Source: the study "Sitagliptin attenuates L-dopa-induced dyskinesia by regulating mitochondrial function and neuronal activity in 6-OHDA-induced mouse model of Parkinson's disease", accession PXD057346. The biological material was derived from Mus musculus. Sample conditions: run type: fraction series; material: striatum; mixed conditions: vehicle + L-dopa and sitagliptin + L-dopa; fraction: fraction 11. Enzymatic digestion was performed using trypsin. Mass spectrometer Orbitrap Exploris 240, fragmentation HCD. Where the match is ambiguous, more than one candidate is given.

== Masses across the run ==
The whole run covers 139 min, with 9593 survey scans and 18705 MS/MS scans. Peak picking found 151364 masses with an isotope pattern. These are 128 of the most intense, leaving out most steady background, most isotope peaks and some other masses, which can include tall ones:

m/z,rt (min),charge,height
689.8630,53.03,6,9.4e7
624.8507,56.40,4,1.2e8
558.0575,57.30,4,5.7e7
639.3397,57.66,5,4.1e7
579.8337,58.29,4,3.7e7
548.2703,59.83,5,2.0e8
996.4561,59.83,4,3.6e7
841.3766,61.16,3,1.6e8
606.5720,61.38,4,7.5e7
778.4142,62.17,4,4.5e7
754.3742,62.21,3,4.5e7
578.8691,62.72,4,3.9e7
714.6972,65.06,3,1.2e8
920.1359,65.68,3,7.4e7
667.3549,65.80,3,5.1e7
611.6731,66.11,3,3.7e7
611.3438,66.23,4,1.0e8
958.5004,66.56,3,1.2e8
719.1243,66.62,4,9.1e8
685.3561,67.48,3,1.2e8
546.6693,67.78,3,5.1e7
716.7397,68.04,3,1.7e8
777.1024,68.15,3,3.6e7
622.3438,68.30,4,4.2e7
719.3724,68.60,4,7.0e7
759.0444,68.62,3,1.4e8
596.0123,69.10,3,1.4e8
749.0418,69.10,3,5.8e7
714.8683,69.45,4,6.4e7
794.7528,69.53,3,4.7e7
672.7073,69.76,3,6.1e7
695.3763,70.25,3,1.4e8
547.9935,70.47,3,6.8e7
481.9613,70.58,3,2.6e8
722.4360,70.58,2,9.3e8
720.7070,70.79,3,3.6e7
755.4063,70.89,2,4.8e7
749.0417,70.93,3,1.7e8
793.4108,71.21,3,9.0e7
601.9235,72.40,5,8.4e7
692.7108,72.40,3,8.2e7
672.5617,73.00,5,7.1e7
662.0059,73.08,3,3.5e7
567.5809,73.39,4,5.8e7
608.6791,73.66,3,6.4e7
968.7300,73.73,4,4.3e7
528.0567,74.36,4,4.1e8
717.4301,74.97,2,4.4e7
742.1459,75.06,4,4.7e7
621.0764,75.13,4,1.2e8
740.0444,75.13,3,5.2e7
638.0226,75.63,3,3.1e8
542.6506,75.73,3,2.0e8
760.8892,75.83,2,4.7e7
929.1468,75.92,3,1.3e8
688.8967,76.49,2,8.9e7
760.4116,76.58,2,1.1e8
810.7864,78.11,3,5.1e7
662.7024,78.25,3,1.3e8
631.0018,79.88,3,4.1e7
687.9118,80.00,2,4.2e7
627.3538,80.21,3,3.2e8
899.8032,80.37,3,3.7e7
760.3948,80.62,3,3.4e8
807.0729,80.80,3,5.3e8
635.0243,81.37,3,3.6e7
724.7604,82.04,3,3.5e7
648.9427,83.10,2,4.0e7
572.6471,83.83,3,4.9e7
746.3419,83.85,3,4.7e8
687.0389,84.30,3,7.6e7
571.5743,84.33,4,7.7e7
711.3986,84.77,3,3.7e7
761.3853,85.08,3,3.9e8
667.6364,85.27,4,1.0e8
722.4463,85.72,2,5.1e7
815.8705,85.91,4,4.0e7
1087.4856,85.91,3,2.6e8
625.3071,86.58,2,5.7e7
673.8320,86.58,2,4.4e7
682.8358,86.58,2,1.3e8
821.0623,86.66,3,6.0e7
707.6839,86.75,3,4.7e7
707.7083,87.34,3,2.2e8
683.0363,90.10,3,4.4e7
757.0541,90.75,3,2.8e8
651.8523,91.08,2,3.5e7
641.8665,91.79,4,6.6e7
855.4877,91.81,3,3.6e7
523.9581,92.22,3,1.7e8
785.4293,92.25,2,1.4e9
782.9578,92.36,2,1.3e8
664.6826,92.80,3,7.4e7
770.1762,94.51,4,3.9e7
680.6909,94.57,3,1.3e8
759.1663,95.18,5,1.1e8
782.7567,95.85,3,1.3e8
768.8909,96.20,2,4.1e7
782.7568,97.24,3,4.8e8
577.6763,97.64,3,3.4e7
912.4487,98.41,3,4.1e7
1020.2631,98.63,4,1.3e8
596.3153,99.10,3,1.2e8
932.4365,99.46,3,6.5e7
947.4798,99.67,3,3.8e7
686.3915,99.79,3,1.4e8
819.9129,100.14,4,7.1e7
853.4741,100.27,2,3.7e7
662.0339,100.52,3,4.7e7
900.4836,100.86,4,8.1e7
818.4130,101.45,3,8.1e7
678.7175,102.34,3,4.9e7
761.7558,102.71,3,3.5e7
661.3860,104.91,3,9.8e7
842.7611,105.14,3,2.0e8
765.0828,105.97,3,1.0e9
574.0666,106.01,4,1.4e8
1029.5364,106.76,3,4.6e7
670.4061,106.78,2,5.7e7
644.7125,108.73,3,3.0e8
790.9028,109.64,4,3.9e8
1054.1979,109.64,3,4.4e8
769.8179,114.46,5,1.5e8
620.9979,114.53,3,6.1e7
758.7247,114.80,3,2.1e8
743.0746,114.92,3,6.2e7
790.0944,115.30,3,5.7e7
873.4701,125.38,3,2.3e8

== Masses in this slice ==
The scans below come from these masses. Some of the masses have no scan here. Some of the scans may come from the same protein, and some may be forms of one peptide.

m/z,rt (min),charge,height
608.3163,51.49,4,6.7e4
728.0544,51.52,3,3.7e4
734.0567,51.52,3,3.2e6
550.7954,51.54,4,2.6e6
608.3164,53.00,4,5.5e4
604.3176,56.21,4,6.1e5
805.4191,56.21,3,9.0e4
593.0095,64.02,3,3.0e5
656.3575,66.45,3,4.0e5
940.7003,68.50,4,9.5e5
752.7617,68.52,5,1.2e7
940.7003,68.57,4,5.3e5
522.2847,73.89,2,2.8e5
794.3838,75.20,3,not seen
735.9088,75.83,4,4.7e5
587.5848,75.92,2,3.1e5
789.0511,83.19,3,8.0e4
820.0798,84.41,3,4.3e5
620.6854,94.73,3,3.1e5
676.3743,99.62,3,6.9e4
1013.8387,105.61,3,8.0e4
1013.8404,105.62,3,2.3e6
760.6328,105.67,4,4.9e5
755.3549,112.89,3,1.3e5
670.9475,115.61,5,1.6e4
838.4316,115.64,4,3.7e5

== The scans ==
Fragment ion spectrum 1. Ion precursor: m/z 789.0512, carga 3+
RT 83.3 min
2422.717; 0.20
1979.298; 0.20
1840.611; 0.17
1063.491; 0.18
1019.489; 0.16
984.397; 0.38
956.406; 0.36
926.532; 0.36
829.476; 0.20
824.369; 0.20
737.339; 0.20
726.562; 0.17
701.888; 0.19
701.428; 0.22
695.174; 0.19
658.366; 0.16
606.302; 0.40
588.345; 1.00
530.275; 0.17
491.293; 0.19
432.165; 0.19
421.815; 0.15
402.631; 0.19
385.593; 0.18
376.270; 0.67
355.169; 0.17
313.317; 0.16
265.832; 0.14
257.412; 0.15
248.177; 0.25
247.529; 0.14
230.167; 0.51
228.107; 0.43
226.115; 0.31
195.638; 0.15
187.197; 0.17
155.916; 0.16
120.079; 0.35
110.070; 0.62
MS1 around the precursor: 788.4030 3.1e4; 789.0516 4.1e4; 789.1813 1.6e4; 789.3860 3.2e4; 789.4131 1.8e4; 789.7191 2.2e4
Possible peptides:
- [TMT6plex]-GSMTMSC[Carbamidomethyl]PWATPQLPDK[TMT6plex] (high, 90%)
Source protein: Monofunctional C1-tetrahydrofolate synthase, mitochondrial (Mthfd1l, Q3V3R1)
Annotation:
230.17 intact tag
355.17 internal PWA
376.27 y1
491.29 y2
588.35 y3
606.30 b4
701.43 y4
737.34 b5
824.37 b6
829.48 y5
926.53 y6
956.41 a7
984.40 b7

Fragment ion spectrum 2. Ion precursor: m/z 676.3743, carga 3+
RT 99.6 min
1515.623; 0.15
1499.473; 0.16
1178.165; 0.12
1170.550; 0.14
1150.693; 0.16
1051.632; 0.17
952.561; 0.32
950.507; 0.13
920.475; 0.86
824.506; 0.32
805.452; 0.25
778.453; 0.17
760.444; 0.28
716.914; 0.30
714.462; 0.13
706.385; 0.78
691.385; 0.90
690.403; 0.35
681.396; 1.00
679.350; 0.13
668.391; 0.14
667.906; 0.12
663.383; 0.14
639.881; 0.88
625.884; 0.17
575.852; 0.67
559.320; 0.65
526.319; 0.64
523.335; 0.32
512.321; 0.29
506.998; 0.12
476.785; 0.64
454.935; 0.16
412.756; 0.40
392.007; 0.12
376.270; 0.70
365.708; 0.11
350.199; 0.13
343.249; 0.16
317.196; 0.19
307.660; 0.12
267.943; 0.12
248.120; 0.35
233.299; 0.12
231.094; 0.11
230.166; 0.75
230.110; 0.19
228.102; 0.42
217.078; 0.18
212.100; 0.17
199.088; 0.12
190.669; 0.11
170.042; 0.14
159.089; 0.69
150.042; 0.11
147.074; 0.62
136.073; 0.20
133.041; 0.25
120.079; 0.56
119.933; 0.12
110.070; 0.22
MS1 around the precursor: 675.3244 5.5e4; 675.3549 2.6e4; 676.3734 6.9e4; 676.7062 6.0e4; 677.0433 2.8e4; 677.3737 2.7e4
Possible peptides:
- [TMT6plex]-RPLIDQVVQTALSETQ (very high, 99%)
Source protein: Clathrin heavy chain 1 (Cltc, Q68FD5)
Annotation:
147.07 y1
230.11 y2-18
230.17 intact tag
231.09 y2-17
248.12 y2
412.76 b5^2
476.79 b6^2
526.32 b7^2
575.85 b8^2
639.88 b9^2
681.40 b10-18^2
690.40 b10^2
716.91 b11-18^2
824.51 b5
952.56 b6
1051.63 b7
1150.69 b8

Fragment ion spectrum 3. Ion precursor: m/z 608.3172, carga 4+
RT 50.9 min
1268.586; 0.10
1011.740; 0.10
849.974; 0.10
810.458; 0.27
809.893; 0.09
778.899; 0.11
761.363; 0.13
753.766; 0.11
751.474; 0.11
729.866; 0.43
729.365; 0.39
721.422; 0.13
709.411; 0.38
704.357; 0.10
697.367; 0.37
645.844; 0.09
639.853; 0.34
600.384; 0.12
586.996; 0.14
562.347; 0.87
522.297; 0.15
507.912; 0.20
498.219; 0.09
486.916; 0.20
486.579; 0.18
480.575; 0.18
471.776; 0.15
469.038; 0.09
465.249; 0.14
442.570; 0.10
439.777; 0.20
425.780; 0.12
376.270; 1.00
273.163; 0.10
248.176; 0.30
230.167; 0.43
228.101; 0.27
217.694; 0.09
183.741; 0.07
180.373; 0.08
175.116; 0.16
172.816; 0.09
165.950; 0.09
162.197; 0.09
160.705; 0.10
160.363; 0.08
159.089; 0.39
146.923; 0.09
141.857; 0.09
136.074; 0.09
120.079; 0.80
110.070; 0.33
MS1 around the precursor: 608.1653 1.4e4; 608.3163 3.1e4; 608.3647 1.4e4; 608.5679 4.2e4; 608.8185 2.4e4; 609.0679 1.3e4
Possible peptides:
- [TMT6plex]-M[Oxidation]K[TMT6plex]AHTM[Oxidation]TDDVTFWK[TMT6plex] (high, 90%)
Source protein: Clathrin heavy chain 1 (Cltc, Q68FD5)
Annotation:
110.07 imm. H
120.08 imm. F
159.09 imm. W
230.17 intact tag
273.16 y2-17^2
376.27 y1
471.78 b4^2
507.91 b9^3
522.30 b5^2
562.35 y2
709.41 y3
761.36 b9^2
810.46 y4

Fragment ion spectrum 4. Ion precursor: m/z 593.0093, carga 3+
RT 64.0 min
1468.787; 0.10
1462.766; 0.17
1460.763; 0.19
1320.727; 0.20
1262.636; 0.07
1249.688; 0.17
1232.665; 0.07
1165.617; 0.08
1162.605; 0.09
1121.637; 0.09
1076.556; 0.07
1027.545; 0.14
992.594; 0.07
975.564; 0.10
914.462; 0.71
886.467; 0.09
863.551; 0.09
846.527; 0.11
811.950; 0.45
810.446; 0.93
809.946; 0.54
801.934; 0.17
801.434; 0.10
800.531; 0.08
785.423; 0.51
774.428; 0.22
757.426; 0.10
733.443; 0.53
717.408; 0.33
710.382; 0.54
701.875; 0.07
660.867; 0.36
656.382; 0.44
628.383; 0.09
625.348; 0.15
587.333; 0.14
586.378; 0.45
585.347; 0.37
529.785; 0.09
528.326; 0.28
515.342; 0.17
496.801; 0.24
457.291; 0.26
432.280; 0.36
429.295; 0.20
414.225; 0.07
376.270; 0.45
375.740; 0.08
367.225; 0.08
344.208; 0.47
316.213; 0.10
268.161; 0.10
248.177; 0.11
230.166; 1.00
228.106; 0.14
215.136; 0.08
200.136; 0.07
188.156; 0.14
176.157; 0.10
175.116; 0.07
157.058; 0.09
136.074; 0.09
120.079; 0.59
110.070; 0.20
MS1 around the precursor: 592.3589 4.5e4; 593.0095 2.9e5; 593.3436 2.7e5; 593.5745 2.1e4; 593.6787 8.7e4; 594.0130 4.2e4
Possible peptides:
- [TMT6plex]-NLAGAEELFARK[TMT6plex] (very high, 99%)
Source protein: Clathrin heavy chain 1 (Cltc, Q68FD5)
Annotation:
120.08 imm. F
230.17 intact tag
316.21 a1
344.21 b1
367.23 y4-17^2
375.74 y4^2
376.27 y1
429.30 a2
432.28 y5^2
457.29 b2
496.80 y6^2
515.34 y2-17
528.33 b3
585.35 b4
586.38 y3-17
587.33 precursor-17^3
625.35 y9^2
656.38 b5
660.87 y10^2
717.41 y11^2
733.44 y4-17
757.43 a6
785.42 b6
846.53 y5-17
863.55 y5
886.47 a7
914.46 b7
975.56 y6-17
992.59 y6
1027.55 b8
1121.64 y7
1232.67 y9-17
1249.69 y9
1320.73 y10

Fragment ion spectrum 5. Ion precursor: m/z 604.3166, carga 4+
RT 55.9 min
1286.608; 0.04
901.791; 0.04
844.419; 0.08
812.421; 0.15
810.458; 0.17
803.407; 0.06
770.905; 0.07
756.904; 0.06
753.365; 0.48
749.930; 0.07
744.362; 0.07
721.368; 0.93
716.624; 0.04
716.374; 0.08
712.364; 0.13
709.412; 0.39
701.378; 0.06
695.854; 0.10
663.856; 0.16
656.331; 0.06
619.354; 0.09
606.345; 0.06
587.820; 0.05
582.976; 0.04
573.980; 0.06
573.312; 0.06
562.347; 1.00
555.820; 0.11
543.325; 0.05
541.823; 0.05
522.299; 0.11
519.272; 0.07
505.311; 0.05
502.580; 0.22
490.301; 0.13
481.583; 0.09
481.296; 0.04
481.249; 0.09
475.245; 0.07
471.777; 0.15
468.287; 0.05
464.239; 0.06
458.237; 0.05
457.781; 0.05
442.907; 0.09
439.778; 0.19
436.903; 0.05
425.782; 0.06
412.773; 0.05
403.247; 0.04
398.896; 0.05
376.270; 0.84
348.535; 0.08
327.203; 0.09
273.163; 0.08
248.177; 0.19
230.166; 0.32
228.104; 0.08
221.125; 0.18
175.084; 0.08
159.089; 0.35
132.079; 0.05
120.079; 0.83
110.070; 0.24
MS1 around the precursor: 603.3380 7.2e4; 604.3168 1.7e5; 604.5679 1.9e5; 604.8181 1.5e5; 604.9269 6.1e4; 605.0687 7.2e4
Relative to scan 3, this peptide measures about 16.00 Da lighter. Shared peaks include scan 3's b4^2, b5^2, y1, y2, y3 and y4. Shifted by that mass, divided by the ion's charge: scan 3's b9^2 to 753.37, b9^3 to 502.58.
Possible peptides:
- [TMT6plex]-M[Oxidation]K[TMT6plex]AHTMTDDVTFWK[TMT6plex] (very high, 99%)
Source protein: Clathrin heavy chain 1 (Cltc, Q68FD5)
Annotation:
110.07 imm. H
120.08 imm. F
159.09 imm. W
230.17 intact tag
273.16 y2-17^2
348.54 b5^3
376.27 y1
403.25 b3^2
464.24 b8^3
471.78 b4^2
502.58 b9^3
522.30 b5^2
562.35 y2
587.82 b6^2
695.85 b8^2
709.41 y3
744.36 b9-18^2
753.37 b9^2
810.46 y4
844.42 b11-18^2

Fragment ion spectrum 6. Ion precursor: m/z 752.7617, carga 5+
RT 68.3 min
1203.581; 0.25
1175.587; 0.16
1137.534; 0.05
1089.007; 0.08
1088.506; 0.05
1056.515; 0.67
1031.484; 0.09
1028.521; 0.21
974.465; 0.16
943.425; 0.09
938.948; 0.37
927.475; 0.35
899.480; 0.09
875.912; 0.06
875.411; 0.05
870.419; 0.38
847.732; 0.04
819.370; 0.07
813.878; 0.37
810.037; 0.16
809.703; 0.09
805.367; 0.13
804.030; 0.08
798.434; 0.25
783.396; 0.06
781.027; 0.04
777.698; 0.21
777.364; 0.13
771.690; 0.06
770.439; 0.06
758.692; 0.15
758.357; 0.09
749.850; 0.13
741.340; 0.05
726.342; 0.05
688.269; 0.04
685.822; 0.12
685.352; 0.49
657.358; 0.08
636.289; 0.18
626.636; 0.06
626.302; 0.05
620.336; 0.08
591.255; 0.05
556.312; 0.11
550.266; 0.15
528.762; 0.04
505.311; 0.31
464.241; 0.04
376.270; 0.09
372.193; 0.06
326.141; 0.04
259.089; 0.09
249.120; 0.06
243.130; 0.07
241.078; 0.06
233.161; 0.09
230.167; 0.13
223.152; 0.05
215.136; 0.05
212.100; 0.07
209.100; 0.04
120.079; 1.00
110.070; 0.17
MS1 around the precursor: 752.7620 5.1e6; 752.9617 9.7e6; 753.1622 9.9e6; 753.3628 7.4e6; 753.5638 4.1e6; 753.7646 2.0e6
Possible peptides:
- TNRLAELEEFINGPNNAHIQQVGDRC[Carbamidomethyl]YDEK[TMT6plex] (very high, 99%)
Source protein: Clathrin heavy chain 1 (Cltc, Q68FD5)
Annotation:
110.07 imm. H
120.08 imm. F
209.10 internal AH
212.10 internal PN
215.14 internal EL-28
230.17 intact tag
241.08 internal EE-18
243.13 internal EL
259.09 internal EE
326.14 internal PNN
372.19 b3
376.27 y1
464.24 b8^2
505.31 y2
528.76 b9^2
550.27 y6^2
556.31 b5
620.34 y3
626.30 y13^3
626.64 y13^3 iso1
636.29 y8^2
657.36 a6
685.35 b6
685.82 y9^2
741.34 y10-17^2
749.85 y10^2
758.36 y17^3
758.69 y17^3 iso1
770.44 a7
777.36 y18^3
777.70 y18^3 iso1
783.40 y4
798.43 b7
805.37 y11-17^2
813.88 y11^2
870.42 y12^2
899.48 a8
927.48 b8
938.95 y13^2
943.43 y5
974.47 y14^2
1028.52 a9
1031.48 y15^2
1056.52 b9
1088.51 y16^2
1089.01 y16^2 iso1
1175.59 a10
1203.58 b10

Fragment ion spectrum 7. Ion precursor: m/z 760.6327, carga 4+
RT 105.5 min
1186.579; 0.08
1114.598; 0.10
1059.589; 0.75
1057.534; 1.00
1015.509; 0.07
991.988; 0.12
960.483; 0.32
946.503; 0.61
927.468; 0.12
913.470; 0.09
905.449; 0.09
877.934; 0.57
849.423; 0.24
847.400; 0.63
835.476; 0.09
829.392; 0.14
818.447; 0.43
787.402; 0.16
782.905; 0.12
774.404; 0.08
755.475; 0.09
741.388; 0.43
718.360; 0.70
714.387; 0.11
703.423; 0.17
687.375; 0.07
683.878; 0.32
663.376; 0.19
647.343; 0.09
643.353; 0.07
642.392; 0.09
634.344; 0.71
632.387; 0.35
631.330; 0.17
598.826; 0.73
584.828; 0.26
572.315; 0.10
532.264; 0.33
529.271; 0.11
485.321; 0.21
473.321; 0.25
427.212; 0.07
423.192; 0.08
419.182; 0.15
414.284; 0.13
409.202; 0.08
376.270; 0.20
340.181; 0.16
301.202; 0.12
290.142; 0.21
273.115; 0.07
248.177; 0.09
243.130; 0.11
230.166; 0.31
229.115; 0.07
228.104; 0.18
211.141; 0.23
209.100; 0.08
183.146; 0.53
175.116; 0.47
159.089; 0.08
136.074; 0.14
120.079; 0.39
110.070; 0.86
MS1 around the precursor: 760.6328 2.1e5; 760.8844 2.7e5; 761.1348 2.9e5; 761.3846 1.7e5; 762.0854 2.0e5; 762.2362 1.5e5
Possible peptides:
- [TMT6plex]-AIAFADQLHAVDTDGVEPLESVLEDR (very high, 99%)
Source protein: Glutamyl-tRNA(Gln) amidotransferase subunit C, mitochondrial (Gatc, Q8CBY0)
Annotation:
110.07 imm. H
120.08 imm. F
175.12 y1
183.15 internal PL-28
209.10 internal HA
211.14 internal PL
229.12 internal VE
230.17 intact tag
243.13 internal LE
273.12 y2-17
290.14 y2
301.20 b1
340.18 internal EPL
414.28 b2
419.18 y3
423.19 internal HAVD
427.21 internal PLES
485.32 b3
529.27 y9^2
532.26 y4
598.83 b9^2
631.33 y5
632.39 b4
634.34 b10^2
683.88 b11^2
703.42 b5
718.36 y6
741.39 b12^2
782.91 b13-18^2
818.45 b6
829.39 y7-18
847.40 y7
849.42 b14^2
877.93 b15^2
927.47 b16^2
946.50 b7
960.48 y8
991.99 b17^2
1057.53 y9
1059.59 b8
1186.58 y10

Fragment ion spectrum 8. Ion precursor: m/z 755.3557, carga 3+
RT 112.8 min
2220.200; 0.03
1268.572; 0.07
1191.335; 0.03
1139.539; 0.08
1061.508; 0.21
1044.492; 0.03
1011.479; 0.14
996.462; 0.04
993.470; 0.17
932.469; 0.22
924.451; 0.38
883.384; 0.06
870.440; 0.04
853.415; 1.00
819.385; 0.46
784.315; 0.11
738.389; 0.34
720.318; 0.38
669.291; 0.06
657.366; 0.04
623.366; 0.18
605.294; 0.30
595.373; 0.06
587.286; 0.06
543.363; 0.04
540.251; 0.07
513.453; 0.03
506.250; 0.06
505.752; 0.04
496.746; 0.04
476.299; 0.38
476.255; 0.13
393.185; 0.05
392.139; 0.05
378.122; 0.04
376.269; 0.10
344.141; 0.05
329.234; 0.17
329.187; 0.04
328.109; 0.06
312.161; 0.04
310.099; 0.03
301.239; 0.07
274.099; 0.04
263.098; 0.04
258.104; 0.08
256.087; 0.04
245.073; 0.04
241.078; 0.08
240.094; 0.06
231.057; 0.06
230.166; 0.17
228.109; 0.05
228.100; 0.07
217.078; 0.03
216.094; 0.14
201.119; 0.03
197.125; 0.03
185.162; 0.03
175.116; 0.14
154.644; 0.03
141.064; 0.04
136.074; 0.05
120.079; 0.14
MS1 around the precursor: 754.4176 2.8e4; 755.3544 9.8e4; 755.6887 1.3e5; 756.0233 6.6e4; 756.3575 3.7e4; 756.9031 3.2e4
Possible peptides:
- [TMT6plex]-VFFDDASQEIVDEFAM[Oxidation]R (very high, 99%)
Source protein: Protein unc-13 homolog C (Unc13c, Q8K0T7)
Annotation:
120.08 imm. F
175.12 y1
216.09 internal SQ
217.08 internal DE-28
230.17 intact tag
231.06 internal DD
240.09 internal QE-18
245.07 internal DE
256.09 internal DAS-18
258.10 internal QE
263.10 internal FD
274.10 internal DAS
301.24 a1
329.19 y3-64
329.23 b1
344.14 internal VDE
378.12 internal FDD
392.14 internal DEF
393.19 y3
476.26 y4-64
476.30 b2
540.25 y4
595.37 a3
605.29 y5-64
623.37 b3
669.29 y5
720.32 y6-64
738.39 b4
784.32 y6
819.39 y7-64
853.42 b5
883.38 y7
924.45 b6
932.47 y8-64
993.47 b7-18
996.46 y8
1011.48 b7
1061.51 y9-64
1139.54 b8
1268.57 b9

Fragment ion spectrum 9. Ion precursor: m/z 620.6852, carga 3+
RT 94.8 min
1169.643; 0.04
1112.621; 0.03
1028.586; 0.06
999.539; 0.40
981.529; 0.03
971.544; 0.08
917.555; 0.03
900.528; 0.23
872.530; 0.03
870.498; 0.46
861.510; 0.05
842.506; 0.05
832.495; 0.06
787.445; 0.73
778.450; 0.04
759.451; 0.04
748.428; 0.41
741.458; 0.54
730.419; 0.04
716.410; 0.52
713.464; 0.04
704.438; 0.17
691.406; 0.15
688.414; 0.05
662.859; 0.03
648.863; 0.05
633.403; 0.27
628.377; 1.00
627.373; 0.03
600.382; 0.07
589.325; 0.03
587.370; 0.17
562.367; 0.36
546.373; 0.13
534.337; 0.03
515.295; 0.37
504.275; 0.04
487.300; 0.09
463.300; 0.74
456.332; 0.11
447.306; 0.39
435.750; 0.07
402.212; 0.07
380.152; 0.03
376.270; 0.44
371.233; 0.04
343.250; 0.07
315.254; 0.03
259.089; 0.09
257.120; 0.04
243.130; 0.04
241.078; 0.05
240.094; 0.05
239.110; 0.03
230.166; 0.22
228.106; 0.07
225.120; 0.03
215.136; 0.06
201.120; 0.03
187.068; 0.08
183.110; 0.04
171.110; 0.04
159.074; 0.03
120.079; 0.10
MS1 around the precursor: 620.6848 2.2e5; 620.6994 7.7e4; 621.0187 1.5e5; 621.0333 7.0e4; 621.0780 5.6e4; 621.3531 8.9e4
Possible peptides:
- [TMT6plex]-DGILIEELGEVSK[TMT6plex] (very high, 99%)
Source protein: Aprataxin and PNK-like factor (Aplf, Q9D842)
Annotation:
159.07 internal GE-28
171.11 internal GI
187.07 internal GE
215.14 internal IE-28
225.12 internal IE-18
230.17 intact tag
241.08 internal EE-18
243.13 internal IE
259.09 internal EE
376.27 y1
402.21 b2
463.30 y2
487.30 a3
515.30 b3
562.37 y3
600.38 a4
628.38 b4
691.41 y4
713.46 a5
730.42 y5-18
741.46 b5
748.43 y5
842.51 a6
861.51 y6
870.50 b6
971.54 a7
981.53 b7-18
999.54 b7
1112.62 b8
1169.64 b9

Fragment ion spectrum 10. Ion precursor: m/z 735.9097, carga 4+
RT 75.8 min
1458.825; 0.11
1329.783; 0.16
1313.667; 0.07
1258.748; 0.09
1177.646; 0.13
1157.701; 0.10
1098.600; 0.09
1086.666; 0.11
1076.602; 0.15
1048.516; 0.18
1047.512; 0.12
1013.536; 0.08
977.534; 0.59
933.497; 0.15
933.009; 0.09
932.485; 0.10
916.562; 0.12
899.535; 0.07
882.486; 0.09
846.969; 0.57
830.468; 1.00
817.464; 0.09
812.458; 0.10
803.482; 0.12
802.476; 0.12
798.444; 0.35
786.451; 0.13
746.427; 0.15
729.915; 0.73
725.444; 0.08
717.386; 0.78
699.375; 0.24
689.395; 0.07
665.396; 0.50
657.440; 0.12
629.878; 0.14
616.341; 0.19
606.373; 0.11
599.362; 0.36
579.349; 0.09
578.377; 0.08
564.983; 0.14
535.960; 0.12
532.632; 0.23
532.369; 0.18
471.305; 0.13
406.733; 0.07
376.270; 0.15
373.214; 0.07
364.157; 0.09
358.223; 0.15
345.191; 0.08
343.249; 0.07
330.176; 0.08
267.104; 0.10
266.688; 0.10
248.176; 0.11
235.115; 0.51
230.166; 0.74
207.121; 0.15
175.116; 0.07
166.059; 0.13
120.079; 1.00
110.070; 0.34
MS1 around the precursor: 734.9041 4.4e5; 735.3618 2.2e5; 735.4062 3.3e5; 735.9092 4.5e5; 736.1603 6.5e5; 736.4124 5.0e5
Possible peptides:
- [TMT6plex]-ISGETIFVTAPHEATAGIIGVN[Deamidated]RK[TMT6plex] (very high, 98%)
Source protein: Clathrin heavy chain 1 (Cltc, Q68FD5)
Annotation:
110.07 imm. H
120.08 imm. F
207.12 internal PH-28
230.17 intact tag
235.12 internal PH
266.69 y2^2
267.10 internal HE
343.25 b1
364.16 internal PHE
376.27 y1
532.37 y2
532.63 y13^3
564.98 y14^3
579.35 y9^2
616.34 b4
629.88 y10^2
665.40 y11^2
689.40 a5
699.38 b5-18
717.39 b5
729.92 y12^2
786.45 y5-17
798.44 y13^2
802.48 a6
803.48 y5
812.46 b6-18
830.47 b6
846.97 y14^2
882.49 y15^2
899.54 y6-17
916.56 y6
933.01 y16^2
977.53 b7
1076.60 b8
1086.67 y8
1157.70 y9
1177.65 b9
1258.75 y10
1329.78 y11
1458.83 y12

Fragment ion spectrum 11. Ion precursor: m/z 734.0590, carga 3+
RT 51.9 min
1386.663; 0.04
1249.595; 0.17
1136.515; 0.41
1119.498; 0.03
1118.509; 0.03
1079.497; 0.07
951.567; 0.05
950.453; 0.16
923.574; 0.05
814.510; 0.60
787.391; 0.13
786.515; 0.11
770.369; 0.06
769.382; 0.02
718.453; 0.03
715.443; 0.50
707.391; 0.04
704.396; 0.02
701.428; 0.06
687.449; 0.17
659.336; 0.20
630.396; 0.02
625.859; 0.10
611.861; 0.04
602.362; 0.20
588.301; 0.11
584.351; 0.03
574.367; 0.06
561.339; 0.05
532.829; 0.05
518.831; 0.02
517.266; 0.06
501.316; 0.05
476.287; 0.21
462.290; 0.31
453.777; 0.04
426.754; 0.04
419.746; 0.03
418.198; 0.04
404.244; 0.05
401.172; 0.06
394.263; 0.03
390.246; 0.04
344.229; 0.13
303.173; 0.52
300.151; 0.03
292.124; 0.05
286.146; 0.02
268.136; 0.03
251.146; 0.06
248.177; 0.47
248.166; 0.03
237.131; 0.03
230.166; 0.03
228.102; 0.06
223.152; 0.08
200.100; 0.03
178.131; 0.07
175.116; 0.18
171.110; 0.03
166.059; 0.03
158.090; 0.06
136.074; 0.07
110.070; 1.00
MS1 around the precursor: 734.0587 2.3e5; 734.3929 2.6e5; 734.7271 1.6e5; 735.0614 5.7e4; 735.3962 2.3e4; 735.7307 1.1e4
Possible peptides:
- [TMT6plex]-LASTLVHLGEYQAAVDGAR (very high, 99%)
Source protein: Clathrin heavy chain 1 (Cltc, Q68FD5)
Annotation:
110.07 imm. H
136.07 imm. Y
158.09 y1-17
171.11 internal LG
175.12 y1
200.10 internal QA
223.15 internal HL-28
230.17 intact tag
237.13 internal VH
251.15 internal HL
286.15 y3-17
292.12 internal YQ
300.15 internal LGE
303.17 y3
401.17 y4-17
418.20 y4
476.29 b7^2
501.32 b3
517.27 y5
532.83 b8^2
561.34 b9^2
574.37 a4
584.35 b4-18
588.30 y6
602.36 b4
625.86 b10^2
659.34 y7
687.45 a5
707.39 b11^2
715.44 b5
769.38 y8-18
770.37 y8-17
786.52 a6
787.39 y8
814.51 b6
923.57 a7
950.45 y9
951.57 b7
1079.50 y10
1118.51 y11-18
1119.50 y11-17
1136.52 y11
1249.60 y12
1386.66 y13

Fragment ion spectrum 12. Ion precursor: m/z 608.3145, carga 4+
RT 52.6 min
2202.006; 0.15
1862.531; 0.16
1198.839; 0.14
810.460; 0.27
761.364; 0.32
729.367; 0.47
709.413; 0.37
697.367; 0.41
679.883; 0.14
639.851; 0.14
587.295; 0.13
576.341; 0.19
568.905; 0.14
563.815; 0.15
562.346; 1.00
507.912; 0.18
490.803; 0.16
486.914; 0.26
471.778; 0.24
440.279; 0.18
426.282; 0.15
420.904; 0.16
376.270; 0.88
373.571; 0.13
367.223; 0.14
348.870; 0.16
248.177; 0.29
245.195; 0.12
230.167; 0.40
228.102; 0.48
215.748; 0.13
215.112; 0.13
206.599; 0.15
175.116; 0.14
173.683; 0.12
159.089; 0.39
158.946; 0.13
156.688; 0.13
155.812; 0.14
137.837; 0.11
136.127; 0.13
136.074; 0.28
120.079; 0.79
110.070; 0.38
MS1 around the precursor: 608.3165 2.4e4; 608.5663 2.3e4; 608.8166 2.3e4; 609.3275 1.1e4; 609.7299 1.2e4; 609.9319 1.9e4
The same precursor as scan 3, but 2 min later. Recurring here: that scan's b4^2, b9^2, b9^3, y1, y2, y3 and y4.
Possible peptides:
- [TMT6plex]-M[Oxidation]K[TMT6plex]AHTM[Oxidation]TDDVTFWK[TMT6plex] (high, 90%)
Source protein: Clathrin heavy chain 1 (Cltc, Q68FD5)
Annotation:
110.07 imm. H
120.08 imm. F
159.09 imm. W
230.17 intact tag
376.27 y1
471.78 b4^2
507.91 b9^3
562.35 y2
709.41 y3
761.36 b9^2
810.46 y4

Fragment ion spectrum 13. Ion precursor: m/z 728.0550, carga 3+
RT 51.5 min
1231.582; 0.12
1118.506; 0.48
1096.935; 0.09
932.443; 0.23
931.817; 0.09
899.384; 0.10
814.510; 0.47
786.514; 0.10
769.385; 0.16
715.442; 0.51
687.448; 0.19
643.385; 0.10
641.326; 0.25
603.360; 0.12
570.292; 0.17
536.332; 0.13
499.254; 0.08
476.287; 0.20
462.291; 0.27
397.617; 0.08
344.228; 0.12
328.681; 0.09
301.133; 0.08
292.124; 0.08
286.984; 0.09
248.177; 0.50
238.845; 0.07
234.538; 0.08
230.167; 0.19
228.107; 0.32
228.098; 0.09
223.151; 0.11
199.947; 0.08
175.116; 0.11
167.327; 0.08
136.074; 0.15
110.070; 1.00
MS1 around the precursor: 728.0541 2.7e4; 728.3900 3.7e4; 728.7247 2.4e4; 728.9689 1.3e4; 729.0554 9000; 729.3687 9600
Relative to scan 11, this peptide measures about 18.01 Da lighter. Shared peaks include that scan's b5, b6, b7^2 and y1. Moved by the same mass: that scan's y5 to 499.25, y6 to 570.29, y7 to 641.33, y8 to 769.39, y9 to 932.44.
Possible peptides:
- [TMT6plex]-LASTLVHLGEYQAAVD[Dehydrated]GAR (high, 85%)
- anything else (very low, 15%)
Source protein: Clathrin heavy chain 1 (Cltc, Q68FD5)
Annotation:
110.07 imm. H
136.07 imm. Y
175.12 y1
230.17 intact tag
292.12 internal YQ
476.29 b7^2
499.25 y5
570.29 y6
641.33 y7
687.45 a5
715.44 b5
769.39 y8
786.51 a6
814.51 b6
932.44 y9
1118.51 y11
1231.58 y12

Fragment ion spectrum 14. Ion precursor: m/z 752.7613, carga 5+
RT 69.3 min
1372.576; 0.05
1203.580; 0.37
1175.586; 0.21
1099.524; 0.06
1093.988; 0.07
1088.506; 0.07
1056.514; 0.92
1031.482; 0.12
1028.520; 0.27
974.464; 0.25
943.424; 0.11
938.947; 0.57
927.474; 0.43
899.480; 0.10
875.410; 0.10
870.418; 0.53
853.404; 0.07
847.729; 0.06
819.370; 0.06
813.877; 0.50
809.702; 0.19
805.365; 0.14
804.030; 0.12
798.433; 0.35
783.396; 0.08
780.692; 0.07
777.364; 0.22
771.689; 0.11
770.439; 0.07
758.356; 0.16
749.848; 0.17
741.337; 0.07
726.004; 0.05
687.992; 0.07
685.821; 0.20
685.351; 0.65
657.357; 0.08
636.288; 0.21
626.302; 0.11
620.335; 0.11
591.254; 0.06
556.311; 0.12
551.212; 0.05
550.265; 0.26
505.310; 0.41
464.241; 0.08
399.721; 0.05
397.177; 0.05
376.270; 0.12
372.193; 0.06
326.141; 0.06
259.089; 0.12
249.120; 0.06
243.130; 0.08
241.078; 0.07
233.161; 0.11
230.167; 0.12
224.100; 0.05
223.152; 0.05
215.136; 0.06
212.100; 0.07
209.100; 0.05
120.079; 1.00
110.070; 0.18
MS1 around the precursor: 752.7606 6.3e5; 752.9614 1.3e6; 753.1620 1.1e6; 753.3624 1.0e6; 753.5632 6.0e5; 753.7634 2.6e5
The same precursor as scan 6. The peaks in common include scan 6's y12^2, y13^2, y13^3, y14^2, y15^2, y16^2, y17^3 and y18^3.
Possible peptides:
- TNRLAELEEFINGPNNAHIQQVGDRC[Carbamidomethyl]YDEK[TMT6plex] (very high, 99%)
Source protein: Clathrin heavy chain 1 (Cltc, Q68FD5)
Annotation:
110.07 imm. H
120.08 imm. F
209.10 internal AH
212.10 internal PN
215.14 internal EL-28
230.17 intact tag
241.08 internal EE-18
243.13 internal EL
259.09 internal EE
326.14 internal PNN
372.19 b3
376.27 y1
397.18 internal PNNA
399.72 b7^2
464.24 b8^2
505.31 y2
550.27 y6^2
556.31 b5
620.34 y3
626.30 y13^3
636.29 y8^2
657.36 a6
685.35 b6
685.82 y9^2
687.99 y15^3
726.00 y16^3
741.34 y10-17^2
749.85 y10^2
758.36 y17^3
770.44 a7
777.36 y18^3
783.40 y4
798.43 b7
805.37 y11-17^2
813.88 y11^2
870.42 y12^2
899.48 a8
927.47 b8
938.95 y13^2
943.42 y5
974.46 y14^2
1028.52 a9
1031.48 y15^2
1056.51 b9
1088.51 y16^2
1099.52 y6
1175.59 a10
1203.58 b10

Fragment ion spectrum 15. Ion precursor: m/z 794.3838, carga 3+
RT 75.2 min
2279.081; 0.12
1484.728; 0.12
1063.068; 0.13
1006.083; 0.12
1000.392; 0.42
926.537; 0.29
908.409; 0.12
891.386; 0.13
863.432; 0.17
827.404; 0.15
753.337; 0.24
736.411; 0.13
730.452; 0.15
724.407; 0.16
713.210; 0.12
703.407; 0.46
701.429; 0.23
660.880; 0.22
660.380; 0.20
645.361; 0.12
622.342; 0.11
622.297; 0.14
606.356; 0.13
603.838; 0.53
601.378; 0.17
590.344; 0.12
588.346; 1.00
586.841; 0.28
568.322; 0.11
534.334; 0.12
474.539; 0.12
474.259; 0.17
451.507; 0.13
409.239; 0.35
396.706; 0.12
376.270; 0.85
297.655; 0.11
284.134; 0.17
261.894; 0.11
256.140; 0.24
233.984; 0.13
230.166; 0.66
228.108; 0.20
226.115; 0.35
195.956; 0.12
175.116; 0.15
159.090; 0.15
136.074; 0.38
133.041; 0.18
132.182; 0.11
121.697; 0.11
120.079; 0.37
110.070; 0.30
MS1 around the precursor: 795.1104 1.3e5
Compared with scan 1, the neutral mass is about 16.00 Da heavier. The peaks in common include scan 1's y1, y3, y4 and y6. Shifted by that mass: scan 1's b4 to 622.30, b5 to 753.34, b7 to 1000.39.
Possible peptides:
- [TMT6plex]-GSM[Oxidation]TMSC[Carbamidomethyl]PWATPQLPDK[TMT6plex] (high, 85%)
- anything else (very low, 15%)
Source protein: Monofunctional C1-tetrahydrofolate synthase, mitochondrial (Mthfd1l, Q3V3R1)
Annotation:
133.04 imm. C(cam)
159.09 imm. W
230.17 intact tag
376.27 y1
588.35 y3
622.30 b4
701.43 y4
753.34 b5
926.54 y6
1000.39 b7

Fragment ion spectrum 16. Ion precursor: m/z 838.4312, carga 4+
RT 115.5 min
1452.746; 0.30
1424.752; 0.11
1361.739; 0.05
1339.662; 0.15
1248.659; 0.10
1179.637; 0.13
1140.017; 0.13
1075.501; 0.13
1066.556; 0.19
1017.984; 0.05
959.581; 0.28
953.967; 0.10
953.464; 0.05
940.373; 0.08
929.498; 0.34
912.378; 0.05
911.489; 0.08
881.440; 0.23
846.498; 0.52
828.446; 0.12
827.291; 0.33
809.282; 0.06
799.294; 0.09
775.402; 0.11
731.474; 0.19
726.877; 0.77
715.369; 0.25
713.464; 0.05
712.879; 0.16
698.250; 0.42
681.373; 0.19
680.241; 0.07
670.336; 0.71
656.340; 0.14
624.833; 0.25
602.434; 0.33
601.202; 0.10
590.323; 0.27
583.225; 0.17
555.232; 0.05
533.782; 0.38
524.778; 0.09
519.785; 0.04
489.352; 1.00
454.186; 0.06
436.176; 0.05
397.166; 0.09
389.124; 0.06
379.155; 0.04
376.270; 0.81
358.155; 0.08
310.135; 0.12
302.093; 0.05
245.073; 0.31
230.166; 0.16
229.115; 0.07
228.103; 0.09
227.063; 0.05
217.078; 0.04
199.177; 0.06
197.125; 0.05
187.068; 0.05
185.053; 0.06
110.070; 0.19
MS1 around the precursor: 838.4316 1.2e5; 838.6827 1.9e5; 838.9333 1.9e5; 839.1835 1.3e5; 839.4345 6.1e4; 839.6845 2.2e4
Possible peptides:
- [TMT6plex]-EAGLDITHIC[Carbamidomethyl]LPPDSGEDEIIDEILK[TMT6plex] (very high, 99%)
Source protein: Monofunctional C1-tetrahydrofolate synthase, mitochondrial (Mthfd1l, Q3V3R1)
Annotation:
110.07 imm. H
187.07 internal GE
217.08 internal ED-28
227.06 internal ED-18
229.12 internal LD
230.17 intact tag
245.07 internal ED
302.09 internal GED
310.14 internal PPD
358.16 internal DEI
376.27 y1
389.12 internal DSGE
397.17 internal PPDS
454.19 internal PPDSG
489.35 y2
524.78 b8-18^2
533.78 b8^2
583.23 internal PPDSGE
590.32 b9^2
601.20 internal PDSGED
602.43 y3
670.34 b10^2
713.46 y4-18
715.37 b5
726.88 b11^2
731.47 y4
775.40 b12^2
828.45 b6
846.50 y5
881.44 b14^2
911.49 b7-18
929.50 b7
953.46 b16^2
953.97 b16^2 iso1
959.58 y6
1017.98 b17^2
1066.56 b8
1075.50 b18^2
1140.02 b19^2
1179.64 b9
1339.66 b10
1424.75 a11
1452.75 b11

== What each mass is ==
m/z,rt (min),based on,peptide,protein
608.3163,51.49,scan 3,[TMT6plex]-M[Oxidation]K[TMT6plex]AHTM[Oxidation]TDDVTFWK[TMT6plex],Cltc
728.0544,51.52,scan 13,[TMT6plex]-LASTLVHLGEYQAAVD[Dehydrated]GAR,Cltc
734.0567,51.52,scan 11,[TMT6plex]-LASTLVHLGEYQAAVDGAR,Cltc
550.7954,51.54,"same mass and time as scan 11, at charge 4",[TMT6plex]-LASTLVHLGEYQAAVDGAR,Cltc
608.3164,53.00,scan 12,[TMT6plex]-M[Oxidation]K[TMT6plex]AHTM[Oxidation]TDDVTFWK[TMT6plex],Cltc
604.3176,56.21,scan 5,[TMT6plex]-M[Oxidation]K[TMT6plex]AHTMTDDVTFWK[TMT6plex],Cltc
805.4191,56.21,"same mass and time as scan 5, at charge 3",[TMT6plex]-M[Oxidation]K[TMT6plex]AHTMTDDVTFWK[TMT6plex],Cltc
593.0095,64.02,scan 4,[TMT6plex]-NLAGAEELFARK[TMT6plex],Cltc
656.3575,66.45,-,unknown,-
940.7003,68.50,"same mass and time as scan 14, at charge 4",TNRLAELEEFINGPNNAHIQQVGDRC[Carbamidomethyl]YDEK[TMT6plex],Cltc
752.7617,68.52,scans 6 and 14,TNRLAELEEFINGPNNAHIQQVGDRC[Carbamidomethyl]YDEK[TMT6plex],Cltc
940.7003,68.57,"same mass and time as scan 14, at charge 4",TNRLAELEEFINGPNNAHIQQVGDRC[Carbamidomethyl]YDEK[TMT6plex],Cltc
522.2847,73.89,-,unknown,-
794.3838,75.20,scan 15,[TMT6plex]-GSM[Oxidation]TMSC[Carbamidomethyl]PWATPQLPDK[TMT6plex],Mthfd1l
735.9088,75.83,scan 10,[TMT6plex]-ISGETIFVTAPHEATAGIIGVN[Deamidated]RK[TMT6plex],Cltc
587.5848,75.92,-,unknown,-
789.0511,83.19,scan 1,[TMT6plex]-GSMTMSC[Carbamidomethyl]PWATPQLPDK[TMT6plex],Mthfd1l
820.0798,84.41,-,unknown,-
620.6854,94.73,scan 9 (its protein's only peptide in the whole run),[TMT6plex]-DGILIEELGEVSK[TMT6plex],Aplf (rests on one peptide)
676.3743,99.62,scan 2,[TMT6plex]-RPLIDQVVQTALSETQ,Cltc
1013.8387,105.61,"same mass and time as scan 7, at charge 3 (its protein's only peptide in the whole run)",[TMT6plex]-AIAFADQLHAVDTDGVEPLESVLEDR,Gatc (rests on one peptide)
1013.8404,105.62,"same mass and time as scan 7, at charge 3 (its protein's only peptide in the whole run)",[TMT6plex]-AIAFADQLHAVDTDGVEPLESVLEDR,Gatc (rests on one peptide)
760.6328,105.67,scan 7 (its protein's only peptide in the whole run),[TMT6plex]-AIAFADQLHAVDTDGVEPLESVLEDR,Gatc (rests on one peptide)
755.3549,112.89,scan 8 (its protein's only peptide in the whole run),[TMT6plex]-VFFDDASQEIVDEFAM[Oxidation]R,Unc13c (rests on one peptide)
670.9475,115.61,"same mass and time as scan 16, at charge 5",[TMT6plex]-EAGLDITHIC[Carbamidomethyl]LPPDSGEDEIIDEILK[TMT6plex],Mthfd1l
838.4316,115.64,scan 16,[TMT6plex]-EAGLDITHIC[Carbamidomethyl]LPPDSGEDEIIDEILK[TMT6plex],Mthfd1l

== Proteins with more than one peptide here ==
- Scans 1, 15 and 16: 2 peptides of Monofunctional C1-tetrahydrofolate synthase, mitochondrial (Mthfd1l, Q3V3R1). These scans cover residues 120-145 and 243-259 of its 977 residues.
- Scans 2, 3, 4, 5, 6, 10, 11, 12, 13 and 14: 6 peptides of Clathrin heavy chain 1 (Cltc, Q68FD5). These scans cover residues 99-112, 298-321, 356-367, 968-983, 1180-1209 and 1227-1245 of its 1675 residues.